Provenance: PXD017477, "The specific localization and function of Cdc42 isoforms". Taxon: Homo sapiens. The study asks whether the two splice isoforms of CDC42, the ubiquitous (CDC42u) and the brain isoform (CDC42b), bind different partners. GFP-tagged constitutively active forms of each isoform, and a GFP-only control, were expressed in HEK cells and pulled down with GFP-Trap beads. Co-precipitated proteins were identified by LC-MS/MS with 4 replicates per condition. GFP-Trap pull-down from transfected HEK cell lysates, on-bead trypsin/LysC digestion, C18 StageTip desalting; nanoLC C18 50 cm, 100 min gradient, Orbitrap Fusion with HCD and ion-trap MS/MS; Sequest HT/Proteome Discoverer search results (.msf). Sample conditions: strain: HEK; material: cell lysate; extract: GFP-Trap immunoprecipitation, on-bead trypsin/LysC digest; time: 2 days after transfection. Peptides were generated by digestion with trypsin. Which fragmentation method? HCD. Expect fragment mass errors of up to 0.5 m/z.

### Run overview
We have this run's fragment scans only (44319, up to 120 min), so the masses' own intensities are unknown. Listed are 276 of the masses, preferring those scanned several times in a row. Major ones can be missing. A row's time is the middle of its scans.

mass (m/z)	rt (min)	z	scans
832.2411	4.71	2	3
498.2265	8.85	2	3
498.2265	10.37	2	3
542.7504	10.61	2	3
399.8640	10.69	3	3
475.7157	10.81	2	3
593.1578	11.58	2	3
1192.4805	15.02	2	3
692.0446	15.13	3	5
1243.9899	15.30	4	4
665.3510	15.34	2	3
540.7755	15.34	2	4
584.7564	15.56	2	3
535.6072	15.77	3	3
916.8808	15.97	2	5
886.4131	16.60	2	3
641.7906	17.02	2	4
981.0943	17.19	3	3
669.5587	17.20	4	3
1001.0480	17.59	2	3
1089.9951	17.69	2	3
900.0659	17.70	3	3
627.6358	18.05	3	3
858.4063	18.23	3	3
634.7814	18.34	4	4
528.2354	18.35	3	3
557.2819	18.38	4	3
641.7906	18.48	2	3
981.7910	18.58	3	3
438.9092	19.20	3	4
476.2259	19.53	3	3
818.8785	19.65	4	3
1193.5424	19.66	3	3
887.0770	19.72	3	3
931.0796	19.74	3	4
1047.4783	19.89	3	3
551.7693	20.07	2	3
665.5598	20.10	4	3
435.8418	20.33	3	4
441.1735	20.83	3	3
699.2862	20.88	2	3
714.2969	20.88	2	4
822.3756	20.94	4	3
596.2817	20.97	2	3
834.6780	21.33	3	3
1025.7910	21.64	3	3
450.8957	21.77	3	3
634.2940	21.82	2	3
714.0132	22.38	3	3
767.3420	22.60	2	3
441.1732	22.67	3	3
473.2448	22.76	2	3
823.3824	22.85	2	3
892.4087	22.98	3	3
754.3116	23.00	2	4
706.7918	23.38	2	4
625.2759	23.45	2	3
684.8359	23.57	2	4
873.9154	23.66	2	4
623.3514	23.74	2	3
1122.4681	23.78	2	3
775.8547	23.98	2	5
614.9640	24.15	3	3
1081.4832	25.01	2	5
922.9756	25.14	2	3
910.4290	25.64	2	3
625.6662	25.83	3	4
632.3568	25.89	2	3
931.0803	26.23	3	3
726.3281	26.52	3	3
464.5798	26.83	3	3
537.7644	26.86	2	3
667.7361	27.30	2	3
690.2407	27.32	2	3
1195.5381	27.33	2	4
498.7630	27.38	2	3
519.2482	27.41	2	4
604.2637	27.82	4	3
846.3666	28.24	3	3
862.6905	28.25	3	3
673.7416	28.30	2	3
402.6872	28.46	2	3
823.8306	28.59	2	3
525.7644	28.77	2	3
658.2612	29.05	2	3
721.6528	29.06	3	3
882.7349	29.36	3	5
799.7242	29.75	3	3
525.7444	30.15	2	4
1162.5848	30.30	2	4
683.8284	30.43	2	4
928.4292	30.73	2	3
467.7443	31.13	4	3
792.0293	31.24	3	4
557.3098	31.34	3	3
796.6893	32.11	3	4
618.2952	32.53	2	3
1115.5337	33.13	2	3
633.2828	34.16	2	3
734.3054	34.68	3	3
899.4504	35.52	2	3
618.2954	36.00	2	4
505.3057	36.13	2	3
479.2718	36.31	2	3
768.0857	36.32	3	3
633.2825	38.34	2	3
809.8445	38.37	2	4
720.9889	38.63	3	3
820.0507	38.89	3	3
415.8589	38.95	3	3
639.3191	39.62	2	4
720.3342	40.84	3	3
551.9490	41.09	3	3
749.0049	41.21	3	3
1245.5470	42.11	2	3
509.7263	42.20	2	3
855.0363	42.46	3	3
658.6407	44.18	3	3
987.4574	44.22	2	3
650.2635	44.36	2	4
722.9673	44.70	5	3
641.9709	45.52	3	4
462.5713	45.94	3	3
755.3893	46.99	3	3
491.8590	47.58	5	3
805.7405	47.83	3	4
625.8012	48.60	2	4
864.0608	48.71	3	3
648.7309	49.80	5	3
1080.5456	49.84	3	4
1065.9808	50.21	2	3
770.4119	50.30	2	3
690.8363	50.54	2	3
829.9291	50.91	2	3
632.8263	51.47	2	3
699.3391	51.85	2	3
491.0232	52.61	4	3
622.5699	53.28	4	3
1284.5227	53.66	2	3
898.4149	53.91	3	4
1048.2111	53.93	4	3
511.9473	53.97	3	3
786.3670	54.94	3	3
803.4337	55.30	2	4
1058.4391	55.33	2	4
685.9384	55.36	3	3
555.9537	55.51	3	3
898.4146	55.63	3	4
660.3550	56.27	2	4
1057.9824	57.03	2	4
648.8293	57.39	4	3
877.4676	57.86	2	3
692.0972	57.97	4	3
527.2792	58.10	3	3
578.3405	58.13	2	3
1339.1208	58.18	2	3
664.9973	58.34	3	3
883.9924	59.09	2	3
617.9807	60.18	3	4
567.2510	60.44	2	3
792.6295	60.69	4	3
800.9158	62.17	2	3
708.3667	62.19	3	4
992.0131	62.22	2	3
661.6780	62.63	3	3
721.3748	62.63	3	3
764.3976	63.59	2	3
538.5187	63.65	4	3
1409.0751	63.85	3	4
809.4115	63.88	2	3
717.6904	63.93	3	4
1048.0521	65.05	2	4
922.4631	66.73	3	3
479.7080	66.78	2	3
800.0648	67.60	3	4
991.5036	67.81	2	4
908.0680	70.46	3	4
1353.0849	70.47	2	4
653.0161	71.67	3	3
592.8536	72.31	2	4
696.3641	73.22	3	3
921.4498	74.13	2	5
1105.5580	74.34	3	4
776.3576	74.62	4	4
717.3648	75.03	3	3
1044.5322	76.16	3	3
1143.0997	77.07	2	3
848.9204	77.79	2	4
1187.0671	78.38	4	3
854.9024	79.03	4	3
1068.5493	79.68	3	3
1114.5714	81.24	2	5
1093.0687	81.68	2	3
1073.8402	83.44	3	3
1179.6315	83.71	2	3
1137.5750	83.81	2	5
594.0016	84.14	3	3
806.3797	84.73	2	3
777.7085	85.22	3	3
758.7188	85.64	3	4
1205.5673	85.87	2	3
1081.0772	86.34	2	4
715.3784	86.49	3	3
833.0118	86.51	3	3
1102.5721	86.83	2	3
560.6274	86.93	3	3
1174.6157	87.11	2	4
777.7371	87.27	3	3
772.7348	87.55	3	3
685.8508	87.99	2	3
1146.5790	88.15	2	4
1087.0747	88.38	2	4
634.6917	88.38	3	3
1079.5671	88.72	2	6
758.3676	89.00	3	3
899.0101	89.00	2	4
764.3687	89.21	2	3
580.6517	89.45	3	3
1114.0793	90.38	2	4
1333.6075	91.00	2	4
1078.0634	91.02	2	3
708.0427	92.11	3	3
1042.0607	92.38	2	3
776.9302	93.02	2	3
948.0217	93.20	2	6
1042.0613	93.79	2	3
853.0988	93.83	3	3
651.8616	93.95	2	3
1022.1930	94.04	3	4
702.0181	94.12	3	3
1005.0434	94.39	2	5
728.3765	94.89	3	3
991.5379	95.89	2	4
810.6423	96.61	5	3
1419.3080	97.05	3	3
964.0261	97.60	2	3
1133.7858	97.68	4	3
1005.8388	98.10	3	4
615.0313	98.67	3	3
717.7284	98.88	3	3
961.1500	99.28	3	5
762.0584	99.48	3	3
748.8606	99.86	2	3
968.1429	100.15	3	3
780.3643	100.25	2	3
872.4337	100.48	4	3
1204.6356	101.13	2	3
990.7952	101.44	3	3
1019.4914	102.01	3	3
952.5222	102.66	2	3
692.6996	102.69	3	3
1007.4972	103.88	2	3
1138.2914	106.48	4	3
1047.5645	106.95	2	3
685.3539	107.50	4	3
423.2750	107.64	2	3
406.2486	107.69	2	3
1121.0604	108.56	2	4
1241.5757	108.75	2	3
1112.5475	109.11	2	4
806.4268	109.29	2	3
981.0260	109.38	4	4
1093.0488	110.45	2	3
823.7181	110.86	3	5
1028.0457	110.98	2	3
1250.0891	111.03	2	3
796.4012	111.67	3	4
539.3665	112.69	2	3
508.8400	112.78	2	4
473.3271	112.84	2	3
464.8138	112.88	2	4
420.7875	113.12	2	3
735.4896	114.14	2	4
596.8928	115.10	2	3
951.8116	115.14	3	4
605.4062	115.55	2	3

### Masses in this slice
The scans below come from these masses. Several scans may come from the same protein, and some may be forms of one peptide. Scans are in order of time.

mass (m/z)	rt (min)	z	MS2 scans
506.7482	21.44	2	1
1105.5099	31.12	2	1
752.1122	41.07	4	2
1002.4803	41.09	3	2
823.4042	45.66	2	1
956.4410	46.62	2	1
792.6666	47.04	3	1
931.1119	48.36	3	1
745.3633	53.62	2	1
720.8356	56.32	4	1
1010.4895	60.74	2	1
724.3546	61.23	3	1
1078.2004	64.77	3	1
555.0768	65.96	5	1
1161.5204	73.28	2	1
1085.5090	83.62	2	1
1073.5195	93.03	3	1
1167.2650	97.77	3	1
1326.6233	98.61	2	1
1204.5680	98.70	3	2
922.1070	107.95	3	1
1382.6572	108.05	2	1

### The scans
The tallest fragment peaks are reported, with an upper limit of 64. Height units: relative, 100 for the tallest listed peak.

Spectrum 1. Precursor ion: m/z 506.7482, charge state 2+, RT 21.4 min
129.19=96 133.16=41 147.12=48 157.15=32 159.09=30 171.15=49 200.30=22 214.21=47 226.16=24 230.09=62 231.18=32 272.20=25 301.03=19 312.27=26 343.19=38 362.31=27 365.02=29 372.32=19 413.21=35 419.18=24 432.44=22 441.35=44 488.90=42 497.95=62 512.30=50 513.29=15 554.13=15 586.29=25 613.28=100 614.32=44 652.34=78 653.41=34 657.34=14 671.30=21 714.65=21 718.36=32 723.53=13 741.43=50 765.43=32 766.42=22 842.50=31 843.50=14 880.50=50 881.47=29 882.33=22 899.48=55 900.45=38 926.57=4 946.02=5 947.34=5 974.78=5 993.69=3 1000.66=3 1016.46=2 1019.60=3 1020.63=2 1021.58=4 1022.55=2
Fragment ions: 512.30 [y4] | 613.28 [y5 +T] | 741.43 [y6 +Q] | 842.50 [y7 +T] | 899.48 [y8 +G] | 171.15 [b2 +LG] | 272.20 [b3 +T] | 157.15 [y1-18] | 362.31 [y6-18(2+)] | 372.32 [a4] | 497.95 [parent-18(2+)] | 513.29 [y4 isotope] | 614.32 [y5 isotope] | 843.50 [y7 isotope] | 900.45 [y8 isotope]
Potential peptides: {"LGTQTFCSR": "highly likely, 90%"}
Source protein: Extended synaptotagmin-1 (ESYT1, Q9BSJ8)

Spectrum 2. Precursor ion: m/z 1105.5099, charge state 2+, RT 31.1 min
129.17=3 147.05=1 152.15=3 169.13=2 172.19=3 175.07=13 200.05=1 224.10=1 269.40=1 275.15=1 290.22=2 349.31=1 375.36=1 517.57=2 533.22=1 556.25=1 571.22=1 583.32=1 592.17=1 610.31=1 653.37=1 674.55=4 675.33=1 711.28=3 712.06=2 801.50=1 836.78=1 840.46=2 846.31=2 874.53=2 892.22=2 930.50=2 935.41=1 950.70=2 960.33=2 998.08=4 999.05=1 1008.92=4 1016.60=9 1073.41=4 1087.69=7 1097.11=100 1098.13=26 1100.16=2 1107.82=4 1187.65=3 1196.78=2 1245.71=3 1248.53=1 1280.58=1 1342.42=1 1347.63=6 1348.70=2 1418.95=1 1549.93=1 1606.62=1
Fragment ions: none made
Potential peptides: unassigned

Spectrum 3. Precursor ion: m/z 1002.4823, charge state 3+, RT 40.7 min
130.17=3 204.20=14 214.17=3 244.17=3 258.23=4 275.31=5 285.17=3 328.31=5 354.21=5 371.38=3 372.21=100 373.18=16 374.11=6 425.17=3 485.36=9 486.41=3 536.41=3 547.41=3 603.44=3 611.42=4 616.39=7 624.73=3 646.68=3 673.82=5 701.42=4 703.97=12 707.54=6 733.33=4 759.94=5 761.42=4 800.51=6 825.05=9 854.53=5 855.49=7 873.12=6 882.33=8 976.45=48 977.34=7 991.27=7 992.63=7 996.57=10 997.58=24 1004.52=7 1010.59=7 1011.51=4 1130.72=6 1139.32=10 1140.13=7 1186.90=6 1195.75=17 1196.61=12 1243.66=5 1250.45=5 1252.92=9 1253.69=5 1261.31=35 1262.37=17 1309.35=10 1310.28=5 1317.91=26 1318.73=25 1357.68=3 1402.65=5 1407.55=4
Fragment ions: 204.20 [y2 +GK] | 275.31 [y3 +A] | 372.21 [y4 +P] | 485.36 [y5 +I] | 616.39 [y6 +M] | 1243.66 [y12] | 800.51 [y16(2+)] | 214.17 [b2 +GR] | 328.31 [b4 +GG] | 425.17 [b5 +P] | 854.53 [b9] | 703.97 [b14(2+)] | 825.05 [b17(2+) +GGQ] | 1010.59 [b21(2+)] | 1139.32 [b23(2+) +QE] | 1195.75 [b24(2+) +I] | 1261.31 [b25(2+) +M] | 1317.91 [b26(2+) +I] | 130.17 [y1-17] | 258.23 [y3-17] | 1309.35 [b26-17(2+)] | 996.57 [parent-18(3+)] | 373.18 [y4 isotope] | 486.41 [y5 isotope]
Potential peptides: {"GRGGPPGQFHDNAN[Deamidated]GGQNGTVQEIMIPAGK": "about even, 50%", "GRGGPPGQFHDN[Deamidated]ANGGQNGTVQEIMIPAGK": "about even, 40%"}
These differ only in where the modification sits.
Source protein: Far upstream element-binding protein 2 (KHSRP, Q92945)

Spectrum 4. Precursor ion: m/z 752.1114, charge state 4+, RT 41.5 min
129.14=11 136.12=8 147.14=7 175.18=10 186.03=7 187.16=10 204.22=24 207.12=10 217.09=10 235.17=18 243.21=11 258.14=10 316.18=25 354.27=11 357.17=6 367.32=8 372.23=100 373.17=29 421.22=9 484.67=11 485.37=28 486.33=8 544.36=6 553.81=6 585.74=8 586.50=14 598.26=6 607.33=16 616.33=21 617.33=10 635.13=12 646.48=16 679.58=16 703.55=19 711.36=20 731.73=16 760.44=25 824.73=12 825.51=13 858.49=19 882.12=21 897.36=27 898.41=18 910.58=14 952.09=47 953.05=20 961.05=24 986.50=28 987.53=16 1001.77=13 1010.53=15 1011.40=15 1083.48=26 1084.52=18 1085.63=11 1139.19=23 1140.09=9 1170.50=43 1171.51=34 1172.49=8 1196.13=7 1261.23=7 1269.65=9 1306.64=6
Fragment ions: 147.14 [y1 +K] | 204.22 [y2 +G] | 372.23 [y4 +PA] | 485.37 [y5 +I] | 616.33 [y6 +M] | 858.49 [y8 +EI] | 986.50 [y9 +Q] | 1085.63 [y10 +V] | 136.12 [b3(2+) +GRG] | 553.81 [b11(2+)] | 646.48 [b13(2+) +NA] | 703.55 [b14(2+) +N] | 731.73 [b15(2+) +G] | 760.44 [b16(2+) +G] | 824.73 [b17(2+) +Q] | 882.12 [b18(2+) +N[Deamidated]] | 910.58 [b19(2+) +G] | 961.05 [b20(2+) +T] | 1010.53 [b21(2+) +V] | 1139.19 [b23(2+) +QE] | 1261.23 [b25(2+) +IM] | 129.14 [y1-18] | 258.14 [y3-17] | 598.26 [y6-18] | 952.09 [b20-18(2+)] | 243.21 [a3 or y5(2+)] | 354.27 [y4-18 or b8(2+)] | 373.17 [y4 isotope] | 486.33 [y5 isotope] | 617.33 [y6 isotope] | 987.53 [y9 isotope]
Potential peptides: {"GRGGPPGQFHDNANGGQN[Deamidated]GTVQEIMIPAGK": "about even, 55%", "GRGGPPGQFHDNANGGQ[Deamidated]NGTVQEIMIPAGK": "less likely, 25%", "GRGGPPGQFHDNAN[Deamidated]GGQNGTVQEIMIPAGK": "less likely, 15%"}
These differ only in where the modification sits.
Source protein: Far upstream element-binding protein 2 (KHSRP, Q92945)

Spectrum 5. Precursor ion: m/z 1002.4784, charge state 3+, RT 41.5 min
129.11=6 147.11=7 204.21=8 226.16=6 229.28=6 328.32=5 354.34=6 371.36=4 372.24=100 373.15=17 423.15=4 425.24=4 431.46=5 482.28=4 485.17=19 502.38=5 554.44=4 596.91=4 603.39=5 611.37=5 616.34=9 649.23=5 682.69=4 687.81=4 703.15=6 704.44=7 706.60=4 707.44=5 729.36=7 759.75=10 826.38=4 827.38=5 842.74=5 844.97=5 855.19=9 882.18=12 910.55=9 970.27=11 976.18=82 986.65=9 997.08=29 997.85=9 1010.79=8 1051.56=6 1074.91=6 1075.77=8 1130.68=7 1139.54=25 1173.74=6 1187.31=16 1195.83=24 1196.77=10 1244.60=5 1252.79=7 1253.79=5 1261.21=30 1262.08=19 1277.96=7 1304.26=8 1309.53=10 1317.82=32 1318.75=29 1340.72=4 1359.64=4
Fragment ions: 147.11 [y1 +K] | 204.21 [y2 +G] | 372.24 [y4 +PA] | 485.17 [y5 +I] | 616.34 [y6 +M] | 729.36 [y7 +I] | 986.65 [y9 +QE] | 328.32 [b4] | 425.24 [b5 +P] | 707.44 [b8 +PGQ] | 882.18 [b18(2+)] | 910.55 [b19(2+) +G] | 759.75 [b23(3+)] | 1195.83 [b24(2+) +I] | 1261.21 [b25(2+) +M] | 1317.82 [b26(2+) +I] | 1340.72 [y13-18] | 855.19 [y25-18(3+)] | 373.15 [y4 isotope]
Potential peptides: {"GRGGPPGQFHDNANGGQN[Deamidated]GTVQEIMIPAGK": "less likely, 35%", "GRGGPPGQFHDNAN[Deamidated]GGQNGTVQEIMIPAGK": "less likely, 15%", "GRGGPPGQFHDN[Deamidated]ANGGQNGTVQEIMIPAGK": "less likely, 15%", "GRGGPPGQ[Deamidated]FHDNANGGQNGTVQEIMIPAGK": "less likely, 10%", "something else": "less likely, 25%"}
These differ only in where the modification sits.
Source protein: Far upstream element-binding protein 2 (KHSRP, Q92945), if the peptide is right

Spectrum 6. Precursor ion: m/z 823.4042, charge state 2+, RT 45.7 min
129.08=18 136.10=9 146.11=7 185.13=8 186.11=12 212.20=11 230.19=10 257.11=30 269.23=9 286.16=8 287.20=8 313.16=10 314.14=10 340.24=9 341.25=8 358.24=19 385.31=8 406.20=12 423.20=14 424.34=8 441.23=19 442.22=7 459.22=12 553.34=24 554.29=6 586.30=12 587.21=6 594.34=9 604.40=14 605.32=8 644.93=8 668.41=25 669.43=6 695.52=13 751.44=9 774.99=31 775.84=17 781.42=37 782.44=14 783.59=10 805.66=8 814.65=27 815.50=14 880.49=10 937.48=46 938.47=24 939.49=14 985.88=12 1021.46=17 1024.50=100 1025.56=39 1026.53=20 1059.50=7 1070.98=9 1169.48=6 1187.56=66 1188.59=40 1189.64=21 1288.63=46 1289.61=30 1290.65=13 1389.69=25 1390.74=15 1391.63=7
Fragment ions: 553.34 [y4] | 668.41 [y5 +D] | 781.42 [y6 +I] | 880.49 [y7 +V] | 937.48 [y8 +G] | 1024.50 [y9 +S] | 1187.56 [y10 +Y] | 1288.63 [y11 +T] | 644.93 [y11(2+)] | 1389.69 [y12 +T] | 695.52 [y12(2+)] | 129.08 [b2 +AG] | 257.11 [b3 +Q] | 358.24 [b4 +T] | 459.22 [b5 +T] | 286.16 [y2-17] | 1169.48 [y10-18] | 340.24 [b4-18] | 441.23 [b5-18] | 604.40 [b6-18] | 594.34 [a6 or y10(2+)] | 814.65 [parent-18(2+)] | 136.10 [immonium Y] | 554.29 [y4 isotope] | 669.43 [y5 isotope] | 782.44 [y6 isotope] | 938.47 [y8 isotope] | 1025.56 [y9 isotope] | 1188.59 [y10 isotope] | 1289.61 [y11 isotope] | 1390.74 [y12 isotope]
Potential peptides: {"AGQTTYSGVIDCFRK": "highly likely, 90%"}
Source protein: Electrogenic aspartate/glutamate antiporter SLC25A13, mitochondrial (SLC25A13, Q9UJS0) (or a close relative)

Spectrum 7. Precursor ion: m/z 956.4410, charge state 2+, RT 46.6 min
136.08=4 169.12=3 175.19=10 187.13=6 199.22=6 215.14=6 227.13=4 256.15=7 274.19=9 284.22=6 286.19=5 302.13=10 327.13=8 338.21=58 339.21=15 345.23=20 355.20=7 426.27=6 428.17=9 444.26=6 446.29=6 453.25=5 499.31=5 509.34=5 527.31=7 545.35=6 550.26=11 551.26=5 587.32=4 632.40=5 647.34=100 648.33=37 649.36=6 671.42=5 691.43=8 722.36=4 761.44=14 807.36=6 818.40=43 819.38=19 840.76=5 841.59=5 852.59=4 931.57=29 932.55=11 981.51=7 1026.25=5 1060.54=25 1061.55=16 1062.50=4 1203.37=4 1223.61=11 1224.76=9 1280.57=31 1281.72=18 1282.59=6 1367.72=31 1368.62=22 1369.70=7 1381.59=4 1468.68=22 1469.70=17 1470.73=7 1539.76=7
Fragment ions: 175.19 [y1 +R] | 338.21 [y2 +Y] | 453.25 [y3 +D] | 550.26 [y4 +P] | 647.34 [y5 +P] | 761.44 [y6 +N] | 818.40 [y7 +G] | 931.57 [y8 +I] | 1060.54 [y9 +E] | 1223.61 [y10 +Y] | 1280.57 [y11 +G] | 1367.72 [y12 +S] | 1468.68 [y13 +T] | 1539.76 [y14 +A] | 215.14 [b2 +VD] | 302.13 [b3 +S] | 444.26 [b5 +AA] | 545.35 [b6 +T] | 632.40 [b7 +S] | 981.51 [b10 +GYE] | 284.22 [b3-18] | 355.20 [b4-18] | 426.27 [b5-18] | 527.31 [b6-18] | 671.42 [b8-18] | 187.13 [a2] | 274.19 [a3] | 345.23 [a4] | 136.08 [immonium Y] | 551.26 [y4 isotope] | 648.33 [y5 isotope] | 819.38 [y7 isotope] | 932.55 [y8 isotope] | 1061.55 [y9 isotope] | 1224.76 [y10 isotope] | 1281.72 [y11 isotope] | 1368.62 [y12 isotope] | 1469.70 [y13 isotope]
Potential peptides: {"VDSAATSGYEIGNPPDYR": "almost certain, 99%"}
Source protein: Low molecular weight phosphotyrosine protein phosphatase (ACP1, P24666)

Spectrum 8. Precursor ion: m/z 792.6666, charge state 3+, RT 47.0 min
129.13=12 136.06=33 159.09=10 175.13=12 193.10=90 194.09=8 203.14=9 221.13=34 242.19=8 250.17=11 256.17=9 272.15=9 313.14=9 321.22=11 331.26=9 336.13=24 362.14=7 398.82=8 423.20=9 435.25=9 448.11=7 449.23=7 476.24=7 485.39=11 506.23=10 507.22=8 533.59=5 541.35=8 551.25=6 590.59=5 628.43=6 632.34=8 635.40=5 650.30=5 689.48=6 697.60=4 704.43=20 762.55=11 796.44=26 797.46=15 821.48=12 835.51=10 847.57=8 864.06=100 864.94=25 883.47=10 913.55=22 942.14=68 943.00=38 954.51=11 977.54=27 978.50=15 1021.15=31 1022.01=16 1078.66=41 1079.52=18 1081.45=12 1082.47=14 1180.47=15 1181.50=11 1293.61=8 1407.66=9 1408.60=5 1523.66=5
Fragment ions: 250.17 [y2 +CK] | 321.22 [y3 +A] | 435.25 [y4 +N] | 506.23 [y5 +A] | 635.40 [y6 +E] | 821.48 [y7 +W] | 1293.61 [y11] | 1407.66 [y13 +GG] | 704.43 [y13(2+)] | 835.51 [y15(2+) +FD] | 864.06 [y16(2+) +G] | 913.55 [y17(2+) +V] | 942.14 [y18(2+) +G] | 628.43 [y18(3+)] | 977.54 [y19(2+) +A] | 1021.15 [y20(2+) +S] | 1078.66 [y21(2+) +D] | 221.13 [b2 +GY] | 336.13 [b3 +D] | 423.20 [b4 +S] | 551.25 [b6 +AG] | 650.30 [b7 +V] | 485.39 [b10(2+) +GFD] | 129.13 [y1-18] | 203.14 [b2-18] | 476.24 [b5-18] | 632.34 [b7-18] | 689.48 [b8-18] | 193.10 [a2] | 136.06 [immonium Y] | 159.09 [immonium W] | 1408.60 [y13 isotope]
Potential peptides: {"GYDSAGVGFDGGNDKDWEANACK": "highly likely, 90%"}
Source protein: Glutamine--fructose-6-phosphate aminotransferase [isomerizing] 1 (GFPT1, Q06210)

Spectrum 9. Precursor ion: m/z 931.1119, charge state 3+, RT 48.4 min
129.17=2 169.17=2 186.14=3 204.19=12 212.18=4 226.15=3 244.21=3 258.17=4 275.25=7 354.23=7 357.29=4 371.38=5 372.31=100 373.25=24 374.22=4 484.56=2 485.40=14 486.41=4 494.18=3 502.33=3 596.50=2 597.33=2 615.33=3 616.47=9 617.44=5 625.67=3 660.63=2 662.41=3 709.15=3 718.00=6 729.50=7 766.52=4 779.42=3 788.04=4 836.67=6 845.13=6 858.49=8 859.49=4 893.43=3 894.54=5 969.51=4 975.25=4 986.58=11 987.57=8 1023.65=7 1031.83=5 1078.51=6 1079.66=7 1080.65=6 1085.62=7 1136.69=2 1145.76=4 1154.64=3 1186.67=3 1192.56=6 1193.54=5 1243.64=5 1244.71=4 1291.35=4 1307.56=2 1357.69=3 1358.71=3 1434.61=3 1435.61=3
Fragment ions: 204.19 [y2 +GK] | 275.25 [y3 +A] | 372.31 [y4 +P] | 485.40 [y5 +I] | 616.47 [y6 +M] | 729.50 [y7 +I] | 858.49 [y8 +E] | 986.58 [y9 +Q] | 1085.62 [y10 +V] | 1186.67 [y11 +T] | 1243.64 [y12 +G] | 1357.69 [y13 +N] | 212.18 [b3 +GGP] | 893.43 [b9] | 1078.51 [b11 +NA] | 1192.56 [b12 +N] | 1434.61 [b15 +GGQ] | 129.17 [y1-18] | 186.14 [y2-18] | 258.17 [y3-17] | 354.23 [y4-18] | 969.51 [y9-17] | 373.25 [y4 isotope] | 486.41 [y5 isotope] | 617.44 [y6 isotope] | 859.49 [y8 isotope] | 987.57 [y9 isotope] | 1193.54 [b12 isotope] | 1244.71 [y12 isotope] | 1435.61 [b15 isotope]
Potential peptides: {"GGPPGQFHDNANGGQNGTVQEIMIPAGK": "almost certain, 99%"}
Source protein: Far upstream element-binding protein 2 (KHSRP, Q92945)

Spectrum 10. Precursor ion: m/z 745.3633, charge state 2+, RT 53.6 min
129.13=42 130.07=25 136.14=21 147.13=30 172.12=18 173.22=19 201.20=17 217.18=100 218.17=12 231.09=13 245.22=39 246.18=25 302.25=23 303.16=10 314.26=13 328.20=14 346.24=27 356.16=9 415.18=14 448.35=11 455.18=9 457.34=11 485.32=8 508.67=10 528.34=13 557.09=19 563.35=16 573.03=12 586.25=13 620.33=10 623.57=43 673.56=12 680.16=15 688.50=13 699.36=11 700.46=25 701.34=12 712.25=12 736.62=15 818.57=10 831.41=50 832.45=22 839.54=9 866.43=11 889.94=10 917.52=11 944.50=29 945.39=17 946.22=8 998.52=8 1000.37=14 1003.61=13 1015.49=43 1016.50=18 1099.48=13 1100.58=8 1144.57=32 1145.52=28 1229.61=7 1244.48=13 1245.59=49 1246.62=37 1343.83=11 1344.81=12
Fragment ions: 147.13 [y1 +K] | 246.18 [y2 +V] | 448.35 [y4 +CV] | 563.35 [y5 +D] | 700.46 [y6 +H] | 831.41 [y7 +M] | 944.50 [y8 +I] | 1015.49 [y9 +A] | 1144.57 [y10 +E] | 573.03 [y10(2+)] | 1245.59 [y11 +T] | 623.57 [y11(2+)] | 680.16 [y12(2+) +L] | 245.22 [b2 +ML] | 346.24 [b3 +T] | 1244.48 [b11] | 129.13 [y1-18] | 998.52 [y9-17] | 528.34 [b5-18] | 217.18 [a2] | 328.20 [b3-18 or y3-17] | 736.62 [parent-18(2+)] | 701.34 [y6 isotope] | 832.45 [y7 isotope] | 945.39 [y8 isotope] | 1016.50 [y9 isotope] | 1246.62 [y11 isotope]
Potential peptides: {"MLTEAIMHDCVVK": "highly likely, 90%"}
Source protein: Eukaryotic translation initiation factor 4 gamma 1 (EIF4G1, Q04637) (or a close relative)

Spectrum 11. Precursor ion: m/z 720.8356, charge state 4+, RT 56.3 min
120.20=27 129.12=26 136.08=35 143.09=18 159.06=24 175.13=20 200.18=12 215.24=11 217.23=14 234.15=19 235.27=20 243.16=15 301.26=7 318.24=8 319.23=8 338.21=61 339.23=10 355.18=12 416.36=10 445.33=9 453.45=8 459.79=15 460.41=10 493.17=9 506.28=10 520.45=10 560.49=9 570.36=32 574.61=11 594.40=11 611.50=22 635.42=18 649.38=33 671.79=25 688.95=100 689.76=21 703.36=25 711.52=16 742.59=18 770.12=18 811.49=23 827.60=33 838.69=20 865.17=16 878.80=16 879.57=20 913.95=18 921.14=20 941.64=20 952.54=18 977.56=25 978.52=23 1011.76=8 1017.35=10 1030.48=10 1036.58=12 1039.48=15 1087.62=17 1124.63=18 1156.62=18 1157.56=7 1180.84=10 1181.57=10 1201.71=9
Fragment ions: 175.13 [y1 +R] | 338.21 [y2 +Y] | 703.36 [y5 +HID] | 688.95 [y11(2+)] | 827.60 [y13(2+) +NY] | 952.54 [y15(2+) +FC] | 1180.84 [y19(2+)] | 143.09 [b2 +AA] | 200.18 [b3 +G] | 977.56 [b10] | 1124.63 [b11 +F] | 671.79 [b13(2+) +CN] | 120.20 [immonium F] | 136.08 [immonium Y]
Potential peptides: {"AAGSPHLTLEFCNYPSSMRDHIDYR": "highly likely, 90%"}
Source protein: Target of EGR1 protein 1 (TOE1, Q96GM8)

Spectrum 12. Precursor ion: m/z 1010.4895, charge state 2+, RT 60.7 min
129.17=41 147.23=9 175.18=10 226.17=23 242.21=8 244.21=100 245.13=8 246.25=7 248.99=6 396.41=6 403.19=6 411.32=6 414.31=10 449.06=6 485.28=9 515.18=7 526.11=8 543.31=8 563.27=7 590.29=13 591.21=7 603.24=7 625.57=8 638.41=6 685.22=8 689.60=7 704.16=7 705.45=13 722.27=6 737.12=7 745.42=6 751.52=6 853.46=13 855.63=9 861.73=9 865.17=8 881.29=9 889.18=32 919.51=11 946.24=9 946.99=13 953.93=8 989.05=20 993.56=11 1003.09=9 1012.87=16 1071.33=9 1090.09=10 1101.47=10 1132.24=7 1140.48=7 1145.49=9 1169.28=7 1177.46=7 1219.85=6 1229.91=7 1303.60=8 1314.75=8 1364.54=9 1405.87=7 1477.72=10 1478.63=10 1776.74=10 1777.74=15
Fragment ions: 147.23 [y1 +K] | 244.21 [y2 +P] | 590.29 [y5 +CKD] | 705.45 [y6 +D] | 919.51 [y8 +IT] | 1314.75 [y11 +FTF] | 1477.72 [y12 +Y] | 861.73 [y14(2+) +DE] | 242.21 [b2 +KI] | 414.31 [b4 +GD] | 543.31 [b5 +E] | 853.46 [b7 +YF] | 1101.47 [b9 +TF] | 1776.74 [b15] | 889.18 [b15(2+)] | 129.17 [y1-18] | 226.17 [y2-18] | 396.41 [b4-18] | 515.18 [a5] | 1478.63 [y12 isotope]
Potential peptides: {"KIGDEYFTFITDCKDPK": "highly likely, 90%"}
Source protein: T-complex protein 1 subunit gamma (CCT3, P49368)

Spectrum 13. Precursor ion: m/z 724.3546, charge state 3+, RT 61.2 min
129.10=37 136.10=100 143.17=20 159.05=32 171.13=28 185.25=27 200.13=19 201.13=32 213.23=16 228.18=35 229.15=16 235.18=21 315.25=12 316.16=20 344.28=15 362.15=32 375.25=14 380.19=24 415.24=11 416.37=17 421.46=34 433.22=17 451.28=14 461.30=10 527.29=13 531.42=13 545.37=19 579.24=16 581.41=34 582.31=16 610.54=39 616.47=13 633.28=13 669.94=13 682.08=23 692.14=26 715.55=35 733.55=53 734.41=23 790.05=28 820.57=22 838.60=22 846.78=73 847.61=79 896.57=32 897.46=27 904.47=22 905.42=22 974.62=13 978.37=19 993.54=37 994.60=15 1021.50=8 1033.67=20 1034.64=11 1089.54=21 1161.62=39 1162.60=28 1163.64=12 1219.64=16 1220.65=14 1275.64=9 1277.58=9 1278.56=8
Fragment ions: 451.28 [y3 +IYR] | 579.24 [y4 +Q] | 820.57 [y6 +KL] | 1161.62 [y9 +PED] | 581.41 [y9(2+)] | 1275.64 [y10 +N] | 682.08 [y11(2+) +S] | 733.55 [y12(2+) +C] | 790.05 [y13(2+) +L] | 527.29 [y13(3+)] | 846.78 [y14(2+) +N] | 896.57 [y15(2+) +V] | 978.37 [y16(2+) +Y] | 1021.50 [y17(2+) +S] | 380.19 [b3 +ESY] | 433.22 [y3-18] | 362.15 [b3-18] | 461.30 [b4-18] | 545.37 [b10-18(2+)] | 136.10 [immonium Y] | 1162.60 [y9 isotope]
Potential peptides: {"ESYVNLCSNPEDKLQIYR": "highly likely, 90%"}
Source protein: Cullin-5 (CUL5, Q93034)

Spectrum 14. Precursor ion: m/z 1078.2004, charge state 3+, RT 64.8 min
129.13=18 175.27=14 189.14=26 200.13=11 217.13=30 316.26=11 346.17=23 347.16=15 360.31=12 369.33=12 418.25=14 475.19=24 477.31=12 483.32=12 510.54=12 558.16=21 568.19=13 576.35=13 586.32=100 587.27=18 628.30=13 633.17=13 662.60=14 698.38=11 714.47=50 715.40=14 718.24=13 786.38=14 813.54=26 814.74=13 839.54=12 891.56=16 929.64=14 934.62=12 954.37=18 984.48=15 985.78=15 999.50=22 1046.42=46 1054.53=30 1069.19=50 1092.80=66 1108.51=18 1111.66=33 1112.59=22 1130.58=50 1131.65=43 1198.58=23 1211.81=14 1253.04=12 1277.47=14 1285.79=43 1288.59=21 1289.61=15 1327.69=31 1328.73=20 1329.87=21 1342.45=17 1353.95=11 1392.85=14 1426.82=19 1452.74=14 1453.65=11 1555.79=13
Fragment ions: 1130.58 [y10] | 1288.59 [y12 +SA] | 1555.79 [y15 +PVA] | 1285.79 [y25(2+)] | 217.13 [b2 +SE] | 346.17 [b3 +E] | 475.19 [b4 +E] | 576.35 [b5 +T] | 1452.74 [b13] | 839.54 [b16(2+) +PAG] | 1329.87 [b26(2+)] | 558.16 [b5-18] | 954.37 [b9-18] | 189.14 [a2] | 1131.65 [y10 isotope] | 1289.61 [y12 isotope] | 1453.65 [b13 isotope]
Potential peptides: {"SEEETSPLVTHQNPAGPVASAPELESKESVL": "highly likely, 90%"}
Source protein: Neutral amino acid transporter A (SLC1A4, P43007)

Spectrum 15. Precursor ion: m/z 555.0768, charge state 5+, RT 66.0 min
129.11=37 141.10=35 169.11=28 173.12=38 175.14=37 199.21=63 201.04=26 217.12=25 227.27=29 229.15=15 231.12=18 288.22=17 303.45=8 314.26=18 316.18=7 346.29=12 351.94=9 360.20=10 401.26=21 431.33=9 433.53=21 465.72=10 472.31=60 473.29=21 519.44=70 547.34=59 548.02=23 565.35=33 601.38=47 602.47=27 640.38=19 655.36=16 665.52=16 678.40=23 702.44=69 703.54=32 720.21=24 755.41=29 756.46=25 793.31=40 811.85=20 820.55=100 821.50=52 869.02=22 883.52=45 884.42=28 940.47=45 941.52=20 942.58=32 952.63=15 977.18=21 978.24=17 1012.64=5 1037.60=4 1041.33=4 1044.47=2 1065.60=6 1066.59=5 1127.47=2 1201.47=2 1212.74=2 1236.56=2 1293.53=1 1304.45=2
Fragment ions: 175.14 [y1 +R] | 288.22 [y2 +I] | 401.26 [y3 +L] | 472.31 [y4 +A] | 601.38 [y5 +E] | 702.44 [y6 +T] | 351.94 [y6(2+)] | 678.40 [y18(3+)] | 1236.56 [b10] | 820.55 [b14(2+)] | 547.34 [b14(3+)] | 869.02 [b15(2+) +P] | 942.58 [b16(2+) +F] | 169.11 [b2-17] | 977.18 [b17-18(2+)] | 473.29 [y4 isotope] | 703.54 [y6 isotope]
Potential peptides: {"KGYFEDRRPSANCDPFSVTEALIR": "highly likely, 90%"}
Source protein: Glutamine synthetase (GLUL, P15104)

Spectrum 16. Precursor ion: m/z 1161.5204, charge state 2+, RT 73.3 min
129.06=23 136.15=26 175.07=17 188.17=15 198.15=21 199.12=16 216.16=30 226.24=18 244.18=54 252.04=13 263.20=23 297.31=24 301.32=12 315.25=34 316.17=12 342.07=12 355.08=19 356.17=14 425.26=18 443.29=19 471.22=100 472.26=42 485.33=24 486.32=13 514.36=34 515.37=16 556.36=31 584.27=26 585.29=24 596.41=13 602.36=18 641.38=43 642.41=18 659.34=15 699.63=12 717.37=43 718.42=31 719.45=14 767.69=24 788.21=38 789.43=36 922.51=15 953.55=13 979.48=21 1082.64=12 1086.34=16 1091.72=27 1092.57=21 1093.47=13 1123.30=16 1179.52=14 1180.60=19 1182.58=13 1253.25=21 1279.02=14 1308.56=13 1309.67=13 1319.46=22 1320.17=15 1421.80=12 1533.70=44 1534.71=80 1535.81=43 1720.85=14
Fragment ions: 244.18 [y2 +PK] | 315.25 [y3 +A] | 717.37 [y7] | 1093.47 [y11] | 1180.60 [y12 +S] | 1308.56 [y13 +Q] | 1534.71 [y15 +PE] | 1720.85 [y17 +GE] | 602.36 [b5] | 659.34 [b6 +G] | 788.21 [b7 +E] | 129.06 [y1-18] | 226.24 [y2-18] | 471.22 [b4-18] | 584.27 [b5-18] | 641.38 [b6-18] | 472.26 [b4-18 isotope] | 642.41 [b6-18 isotope] | 1309.67 [y13 isotope] | 1535.81 [y15 isotope]
Potential peptides: {"EPFDLGEPEQSN[+0.9840]GGFPCTTAPK": "about even, 40%", "EPFDLGEPEQ[+0.9840]SNGGFPCTTAPK": "less likely, 10%", "something else": "about even, 50%"}
These differ only in where the modification sits.
Source protein: Endophilin-A2 (SH3GL1, Q99961), if the peptide is right

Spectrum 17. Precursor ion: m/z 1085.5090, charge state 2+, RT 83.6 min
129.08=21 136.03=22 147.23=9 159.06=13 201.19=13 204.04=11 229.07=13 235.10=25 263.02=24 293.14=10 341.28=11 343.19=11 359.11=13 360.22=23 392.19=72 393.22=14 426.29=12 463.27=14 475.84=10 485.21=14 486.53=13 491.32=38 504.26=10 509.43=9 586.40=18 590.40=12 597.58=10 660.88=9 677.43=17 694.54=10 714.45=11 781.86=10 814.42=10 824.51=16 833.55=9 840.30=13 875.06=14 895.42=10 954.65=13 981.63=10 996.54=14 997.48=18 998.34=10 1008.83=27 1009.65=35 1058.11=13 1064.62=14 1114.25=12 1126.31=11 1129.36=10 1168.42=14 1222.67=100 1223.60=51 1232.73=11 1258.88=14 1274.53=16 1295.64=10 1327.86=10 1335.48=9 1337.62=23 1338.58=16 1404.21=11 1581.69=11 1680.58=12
Fragment ions: 360.22 [y3 +ANR] | 677.43 [y6 +CTL] | 824.51 [y7 +F] | 895.42 [y8 +A] | 996.54 [y9 +T] | 1222.67 [y11 +PE] | 1337.62 [y12 +D] | 954.65 [y17(2+)] | 392.19 [b3 +VYE] | 491.32 [b4 +V] | 590.40 [b5 +V] | 833.55 [b7 +NE] | 343.19 [y3-17] | 235.10 [a2] | 463.27 [a4] | 136.03 [immonium Y] | 393.22 [b3 isotope] | 1223.60 [y11 isotope] | 1338.58 [y12 isotope]
Potential peptides: {"VYEVVNEDPETAFCTLANR": "highly likely, 90%"}
Source protein: Ubiquitin carboxyl-terminal hydrolase 16 (USP16, Q9Y5T5)

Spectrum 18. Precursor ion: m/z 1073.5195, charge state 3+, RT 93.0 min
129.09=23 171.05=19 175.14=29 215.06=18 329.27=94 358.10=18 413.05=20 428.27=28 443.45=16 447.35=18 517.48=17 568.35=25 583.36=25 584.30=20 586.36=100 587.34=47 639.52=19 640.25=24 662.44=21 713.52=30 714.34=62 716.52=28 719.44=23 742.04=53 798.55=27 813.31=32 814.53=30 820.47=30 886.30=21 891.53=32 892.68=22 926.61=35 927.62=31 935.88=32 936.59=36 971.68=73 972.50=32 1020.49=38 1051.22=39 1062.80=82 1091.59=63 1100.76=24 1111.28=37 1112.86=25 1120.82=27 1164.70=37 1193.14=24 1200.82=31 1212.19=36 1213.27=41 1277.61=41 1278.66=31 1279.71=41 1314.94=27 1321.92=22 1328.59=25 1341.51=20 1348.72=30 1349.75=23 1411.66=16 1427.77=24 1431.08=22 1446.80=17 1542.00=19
Fragment ions: 175.14 [y1 +R] | 329.27 [y3 +PG] | 428.27 [y4 +V] | 662.44 [y6 +AY] | 719.44 [y7 +G] | 820.47 [y8 +T] | 891.53 [y9 +A] | 1020.49 [y10 +E] | 1091.59 [y11 +A] | 1277.61 [y12 +W] | 639.52 [y12(2+)] | 1348.72 [y13 +A] | 713.52 [b12(2+)] | 742.04 [b13(2+) +G] | 798.55 [b14(2+) +I] | 935.88 [b16(2+) +FQ] | 971.68 [b17(2+) +A] | 1164.70 [b20(2+) +WAE] | 1314.94 [b24(2+)] | 447.35 [b4-17] | 215.06 [y2-17 or y4(2+)] | 892.68 [y9 isotope] | 1349.75 [y13 isotope]
Potential peptides: {"HGLRQDAQQEDFGIFQAWAEATGAYVPGR": "almost certain, 99%"}
Source protein: Interferon regulatory factor 3 (IRF3, Q14653)

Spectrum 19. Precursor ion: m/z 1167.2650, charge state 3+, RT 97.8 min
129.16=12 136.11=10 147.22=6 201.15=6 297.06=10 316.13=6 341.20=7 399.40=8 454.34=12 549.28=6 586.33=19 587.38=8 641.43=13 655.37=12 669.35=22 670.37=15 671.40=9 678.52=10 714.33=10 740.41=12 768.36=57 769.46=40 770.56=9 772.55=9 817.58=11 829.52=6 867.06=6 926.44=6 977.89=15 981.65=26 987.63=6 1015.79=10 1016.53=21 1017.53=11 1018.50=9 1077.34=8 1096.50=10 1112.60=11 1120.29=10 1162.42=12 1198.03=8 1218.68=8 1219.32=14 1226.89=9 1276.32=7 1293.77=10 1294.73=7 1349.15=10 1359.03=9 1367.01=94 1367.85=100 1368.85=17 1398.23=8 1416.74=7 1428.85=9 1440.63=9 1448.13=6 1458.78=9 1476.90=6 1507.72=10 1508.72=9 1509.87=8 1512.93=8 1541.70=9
Fragment ions: 147.22 [y1 +K] | 549.28 [y5] | 1016.53 [y9] | 1507.72 [y13] | 1096.50 [y19(2+)] | 1367.01 [y24(2+)] | 201.15 [b2 +IS] | 669.35 [b6] | 768.36 [b7 +V] | 655.37 [b12(2+)] | 129.16 [y1-18] | 1112.60 [y10-17] | 740.41 [a7] | 136.11 [immonium Y] | 1017.53 [y9 isotope] | 1508.72 [y13 isotope]
Potential peptides: {"ISSLMHVPPSLFTEPNEISQYLPIKEAVCEK": "highly likely, 90%"}
Source protein: TIP41-like protein (TIPRL, O75663)

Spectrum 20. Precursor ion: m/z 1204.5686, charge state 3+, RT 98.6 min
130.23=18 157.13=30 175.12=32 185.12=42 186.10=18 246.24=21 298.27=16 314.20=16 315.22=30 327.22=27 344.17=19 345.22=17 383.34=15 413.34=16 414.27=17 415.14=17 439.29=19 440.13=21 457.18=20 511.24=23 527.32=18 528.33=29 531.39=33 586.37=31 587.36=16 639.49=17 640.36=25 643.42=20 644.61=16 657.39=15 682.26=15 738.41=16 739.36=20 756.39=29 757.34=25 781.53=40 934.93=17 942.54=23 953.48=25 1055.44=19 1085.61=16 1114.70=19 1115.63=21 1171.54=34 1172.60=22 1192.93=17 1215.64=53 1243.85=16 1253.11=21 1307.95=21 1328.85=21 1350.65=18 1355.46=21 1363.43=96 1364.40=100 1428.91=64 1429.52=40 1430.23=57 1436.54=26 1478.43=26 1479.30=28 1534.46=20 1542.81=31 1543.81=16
Fragment ions: 175.12 [y1 +R] | 246.24 [y2 +A] | 345.22 [y3 +V] | 531.39 [y4 +W] | 781.53 [y6 +HL] | 953.48 [y8 +GD] | 1363.43 [y24(2+)] | 1428.91 [y25(2+) +M] | 1478.43 [y26(2+) +V] | 1542.81 [y27(2+) +E] | 185.12 [b2 +IA] | 457.18 [b5 +GTN] | 528.33 [b6 +A] | 657.39 [b7 +E] | 756.39 [b8 +V] | 1055.44 [b11 +MPA] | 934.93 [b17(2+)] | 327.22 [y3-18] | 439.29 [b5-18] | 511.24 [b6-17] | 640.36 [b7-17] | 738.41 [b8-18] | 739.36 [b8-17] | 315.22 [a4] | 157.13 [a2 or y1-18]
Potential peptides: {"IAGTNAEVMPAQWE[-18.0106]FQIGPCEGISM[+15.9949]GDHLWVAR": "less likely, 15%", "IAGTNAEVM[+15.9949]PAQWE[-18.0106]FQIGPCEGISMGDHLWVAR": "less likely, 10%", "IAGTNAEVM[+15.9949]PAQWEFQIGPCE[-18.0106]GISMGDHLWVAR": "less likely, 10%", "something else": "more likely than not, 65%"}
These differ only in where the modification sits.
Source protein: Glutamine synthetase (GLUL, P15104), if the peptide is right

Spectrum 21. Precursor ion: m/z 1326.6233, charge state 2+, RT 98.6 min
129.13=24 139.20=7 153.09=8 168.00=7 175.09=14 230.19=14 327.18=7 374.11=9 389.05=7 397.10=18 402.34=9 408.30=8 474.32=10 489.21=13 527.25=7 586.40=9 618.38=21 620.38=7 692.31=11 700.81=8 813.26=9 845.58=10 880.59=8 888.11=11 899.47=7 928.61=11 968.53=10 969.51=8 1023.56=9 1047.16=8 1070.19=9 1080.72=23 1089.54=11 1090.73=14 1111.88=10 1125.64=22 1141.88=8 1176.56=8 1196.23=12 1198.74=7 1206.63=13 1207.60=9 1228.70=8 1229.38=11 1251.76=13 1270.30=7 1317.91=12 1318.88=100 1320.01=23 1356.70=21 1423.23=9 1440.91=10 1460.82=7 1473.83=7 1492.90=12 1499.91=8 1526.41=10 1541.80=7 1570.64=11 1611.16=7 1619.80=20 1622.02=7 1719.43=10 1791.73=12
Fragment ions: 175.09 [y1 +R] | 402.34 [y3 +NL] | 489.21 [y4 +S] | 618.38 [y5 +E] | 1080.72 [y9] | 1356.70 [y11 +YI] | 1176.56 [y10-17] | 845.58 [b7-17] | 1317.91 [parent-18(2+)]
Potential peptides: {"QITKEDFATFDYILCMDESNLR": "highly likely, 90%"}
Source protein: Low molecular weight phosphotyrosine protein phosphatase (ACP1, P24666)

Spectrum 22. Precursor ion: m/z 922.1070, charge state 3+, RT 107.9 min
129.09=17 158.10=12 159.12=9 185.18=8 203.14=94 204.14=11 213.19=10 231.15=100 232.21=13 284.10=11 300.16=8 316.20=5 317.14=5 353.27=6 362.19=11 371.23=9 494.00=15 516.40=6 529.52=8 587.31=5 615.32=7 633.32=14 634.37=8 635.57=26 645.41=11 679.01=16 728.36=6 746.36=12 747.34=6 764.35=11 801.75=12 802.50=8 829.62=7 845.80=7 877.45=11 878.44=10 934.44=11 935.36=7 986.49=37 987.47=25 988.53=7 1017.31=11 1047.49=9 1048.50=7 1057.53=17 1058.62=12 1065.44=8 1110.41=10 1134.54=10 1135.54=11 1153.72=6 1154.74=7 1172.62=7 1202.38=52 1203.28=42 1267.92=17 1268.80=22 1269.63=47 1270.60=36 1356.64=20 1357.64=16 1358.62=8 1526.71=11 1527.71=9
Fragment ions: 516.40 [y5] | 645.41 [y6 +E] | 986.49 [y9 +PED] | 494.00 [y9(2+)] | 1057.53 [y10 +A] | 529.52 [y10(2+)] | 1172.62 [y11 +D] | 1269.63 [y12 +P] | 635.57 [y12(2+)] | 1356.64 [y13 +S] | 679.01 [y13(2+)] | 1526.71 [y15 +GL] | 764.35 [y15(2+)] | 829.62 [y16(2+) +M] | 1017.31 [y19(2+) +FDL] | 1110.41 [y20(2+) +W] | 1153.72 [y21(2+) +S] | 1202.38 [y22(2+) +P] | 801.75 [y22(3+)] | 1267.92 [y23(2+) +M] | 231.15 [b2 +MV] | 362.19 [b3 +M] | 129.09 [y1-18] | 371.23 [y3-17] | 934.44 [y18-18(2+)] | 213.19 [b2-18] | 203.14 [a2] | 159.12 [immonium W] | 987.47 [y9 isotope] | 1058.62 [y10 isotope] | 1270.60 [y12 isotope] | 1357.64 [y13 isotope] | 1527.71 [y15 isotope]
Potential peptides: {"MVMPSWFDLMGLSPDAPEDEAGIKK": "almost certain, 99%"}
Source protein: Acyl-protein thioesterase 2 (LYPLA2, O95372)

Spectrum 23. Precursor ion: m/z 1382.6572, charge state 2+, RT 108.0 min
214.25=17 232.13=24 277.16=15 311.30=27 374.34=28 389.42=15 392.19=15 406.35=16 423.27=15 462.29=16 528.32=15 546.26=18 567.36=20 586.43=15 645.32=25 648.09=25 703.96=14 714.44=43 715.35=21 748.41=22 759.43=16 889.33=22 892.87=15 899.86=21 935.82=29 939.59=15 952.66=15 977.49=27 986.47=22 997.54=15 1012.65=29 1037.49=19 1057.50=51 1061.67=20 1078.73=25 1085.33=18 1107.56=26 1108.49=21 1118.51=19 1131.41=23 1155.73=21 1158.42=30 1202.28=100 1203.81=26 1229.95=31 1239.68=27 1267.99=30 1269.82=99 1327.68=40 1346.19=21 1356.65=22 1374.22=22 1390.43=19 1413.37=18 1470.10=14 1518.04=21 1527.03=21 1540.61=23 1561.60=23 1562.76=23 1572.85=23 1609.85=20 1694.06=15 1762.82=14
Same neutral mass as scan 22, at another charge and at about the same time. Recurring here: that scan's y6, y9, y10, y12, y13 and y22(2+).
Fragment ions: 645.32 [y6] | 889.33 [y8 +ED] | 986.47 [y9 +P] | 1057.50 [y10 +A] | 1269.82 [y12 +PD] | 1356.65 [y13 +S] | 1202.28 [y22(2+)] | 546.26 [b5] | 1107.56 [b9] | 528.32 [b5-18] | 714.44 [b6-18] | 715.35 [b6-18 isotope] | 1108.49 [b9 isotope]
Potential peptides: {"MVMPSWFDLMGLSPDAPEDEAGIKK": "almost certain, 99%"}
Source protein: Acyl-protein thioesterase 2 (LYPLA2, O95372)

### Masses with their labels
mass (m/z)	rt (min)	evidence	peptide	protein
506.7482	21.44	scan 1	LGTQTFCSR	ESYT1
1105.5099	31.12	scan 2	unassigned	-
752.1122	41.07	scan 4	GRGGPPGQFHDNANGGQN[Deamidated]GTVQEIMIPAGK (site uncertain)	KHSRP
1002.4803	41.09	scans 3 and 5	GRGGPPGQFHDNAN[Deamidated]GGQNGTVQEIMIPAGK (site uncertain)	KHSRP
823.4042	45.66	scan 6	AGQTTYSGVIDCFRK	SLC25A13 (or a close relative)
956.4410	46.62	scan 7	VDSAATSGYEIGNPPDYR	ACP1
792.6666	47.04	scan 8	GYDSAGVGFDGGNDKDWEANACK	GFPT1
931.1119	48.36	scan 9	GGPPGQFHDNANGGQNGTVQEIMIPAGK	KHSRP
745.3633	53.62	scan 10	MLTEAIMHDCVVK	EIF4G1 (or a close relative)
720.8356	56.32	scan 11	AAGSPHLTLEFCNYPSSMRDHIDYR	TOE1
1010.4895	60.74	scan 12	KIGDEYFTFITDCKDPK	CCT3
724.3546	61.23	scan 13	ESYVNLCSNPEDKLQIYR	CUL5
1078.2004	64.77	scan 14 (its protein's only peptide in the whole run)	SEEETSPLVTHQNPAGPVASAPELESKESVL	SLC1A4 (rests on one peptide)
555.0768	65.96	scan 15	KGYFEDRRPSANCDPFSVTEALIR	GLUL
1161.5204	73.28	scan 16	EPFDLGEPEQSN[+0.9840]GGFPCTTAPK (only a guess)	SH3GL1, if the peptide is right
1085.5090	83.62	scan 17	VYEVVNEDPETAFCTLANR	USP16
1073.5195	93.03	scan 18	HGLRQDAQQEDFGIFQAWAEATGAYVPGR	IRF3
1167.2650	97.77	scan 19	ISSLMHVPPSLFTEPNEISQYLPIKEAVCEK	TIPRL
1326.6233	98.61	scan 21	QITKEDFATFDYILCMDESNLR	ACP1
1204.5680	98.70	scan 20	IAGTNAEVMPAQWE[-18.0106]FQIGPCEGISM[+15.9949]GDHLWVAR (only a guess)	GLUL, if the peptide is right
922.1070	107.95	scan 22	MVMPSWFDLMGLSPDAPEDEAGIKK	LYPLA2
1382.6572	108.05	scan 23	MVMPSWFDLMGLSPDAPEDEAGIKK	LYPLA2

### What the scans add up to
- Scans 3, 4 and 9: 2 peptides of Far upstream element-binding protein 2 (KHSRP, Q92945). These scans cover residues 215-244 of its 711 residues. Scan 5 may belong here too.
- Scans 7 and 21: 2 peptides of Low molecular weight phosphotyrosine protein phosphatase (ACP1, P24666). These scans cover residues 42-59 and 77-98 of its 158 residues.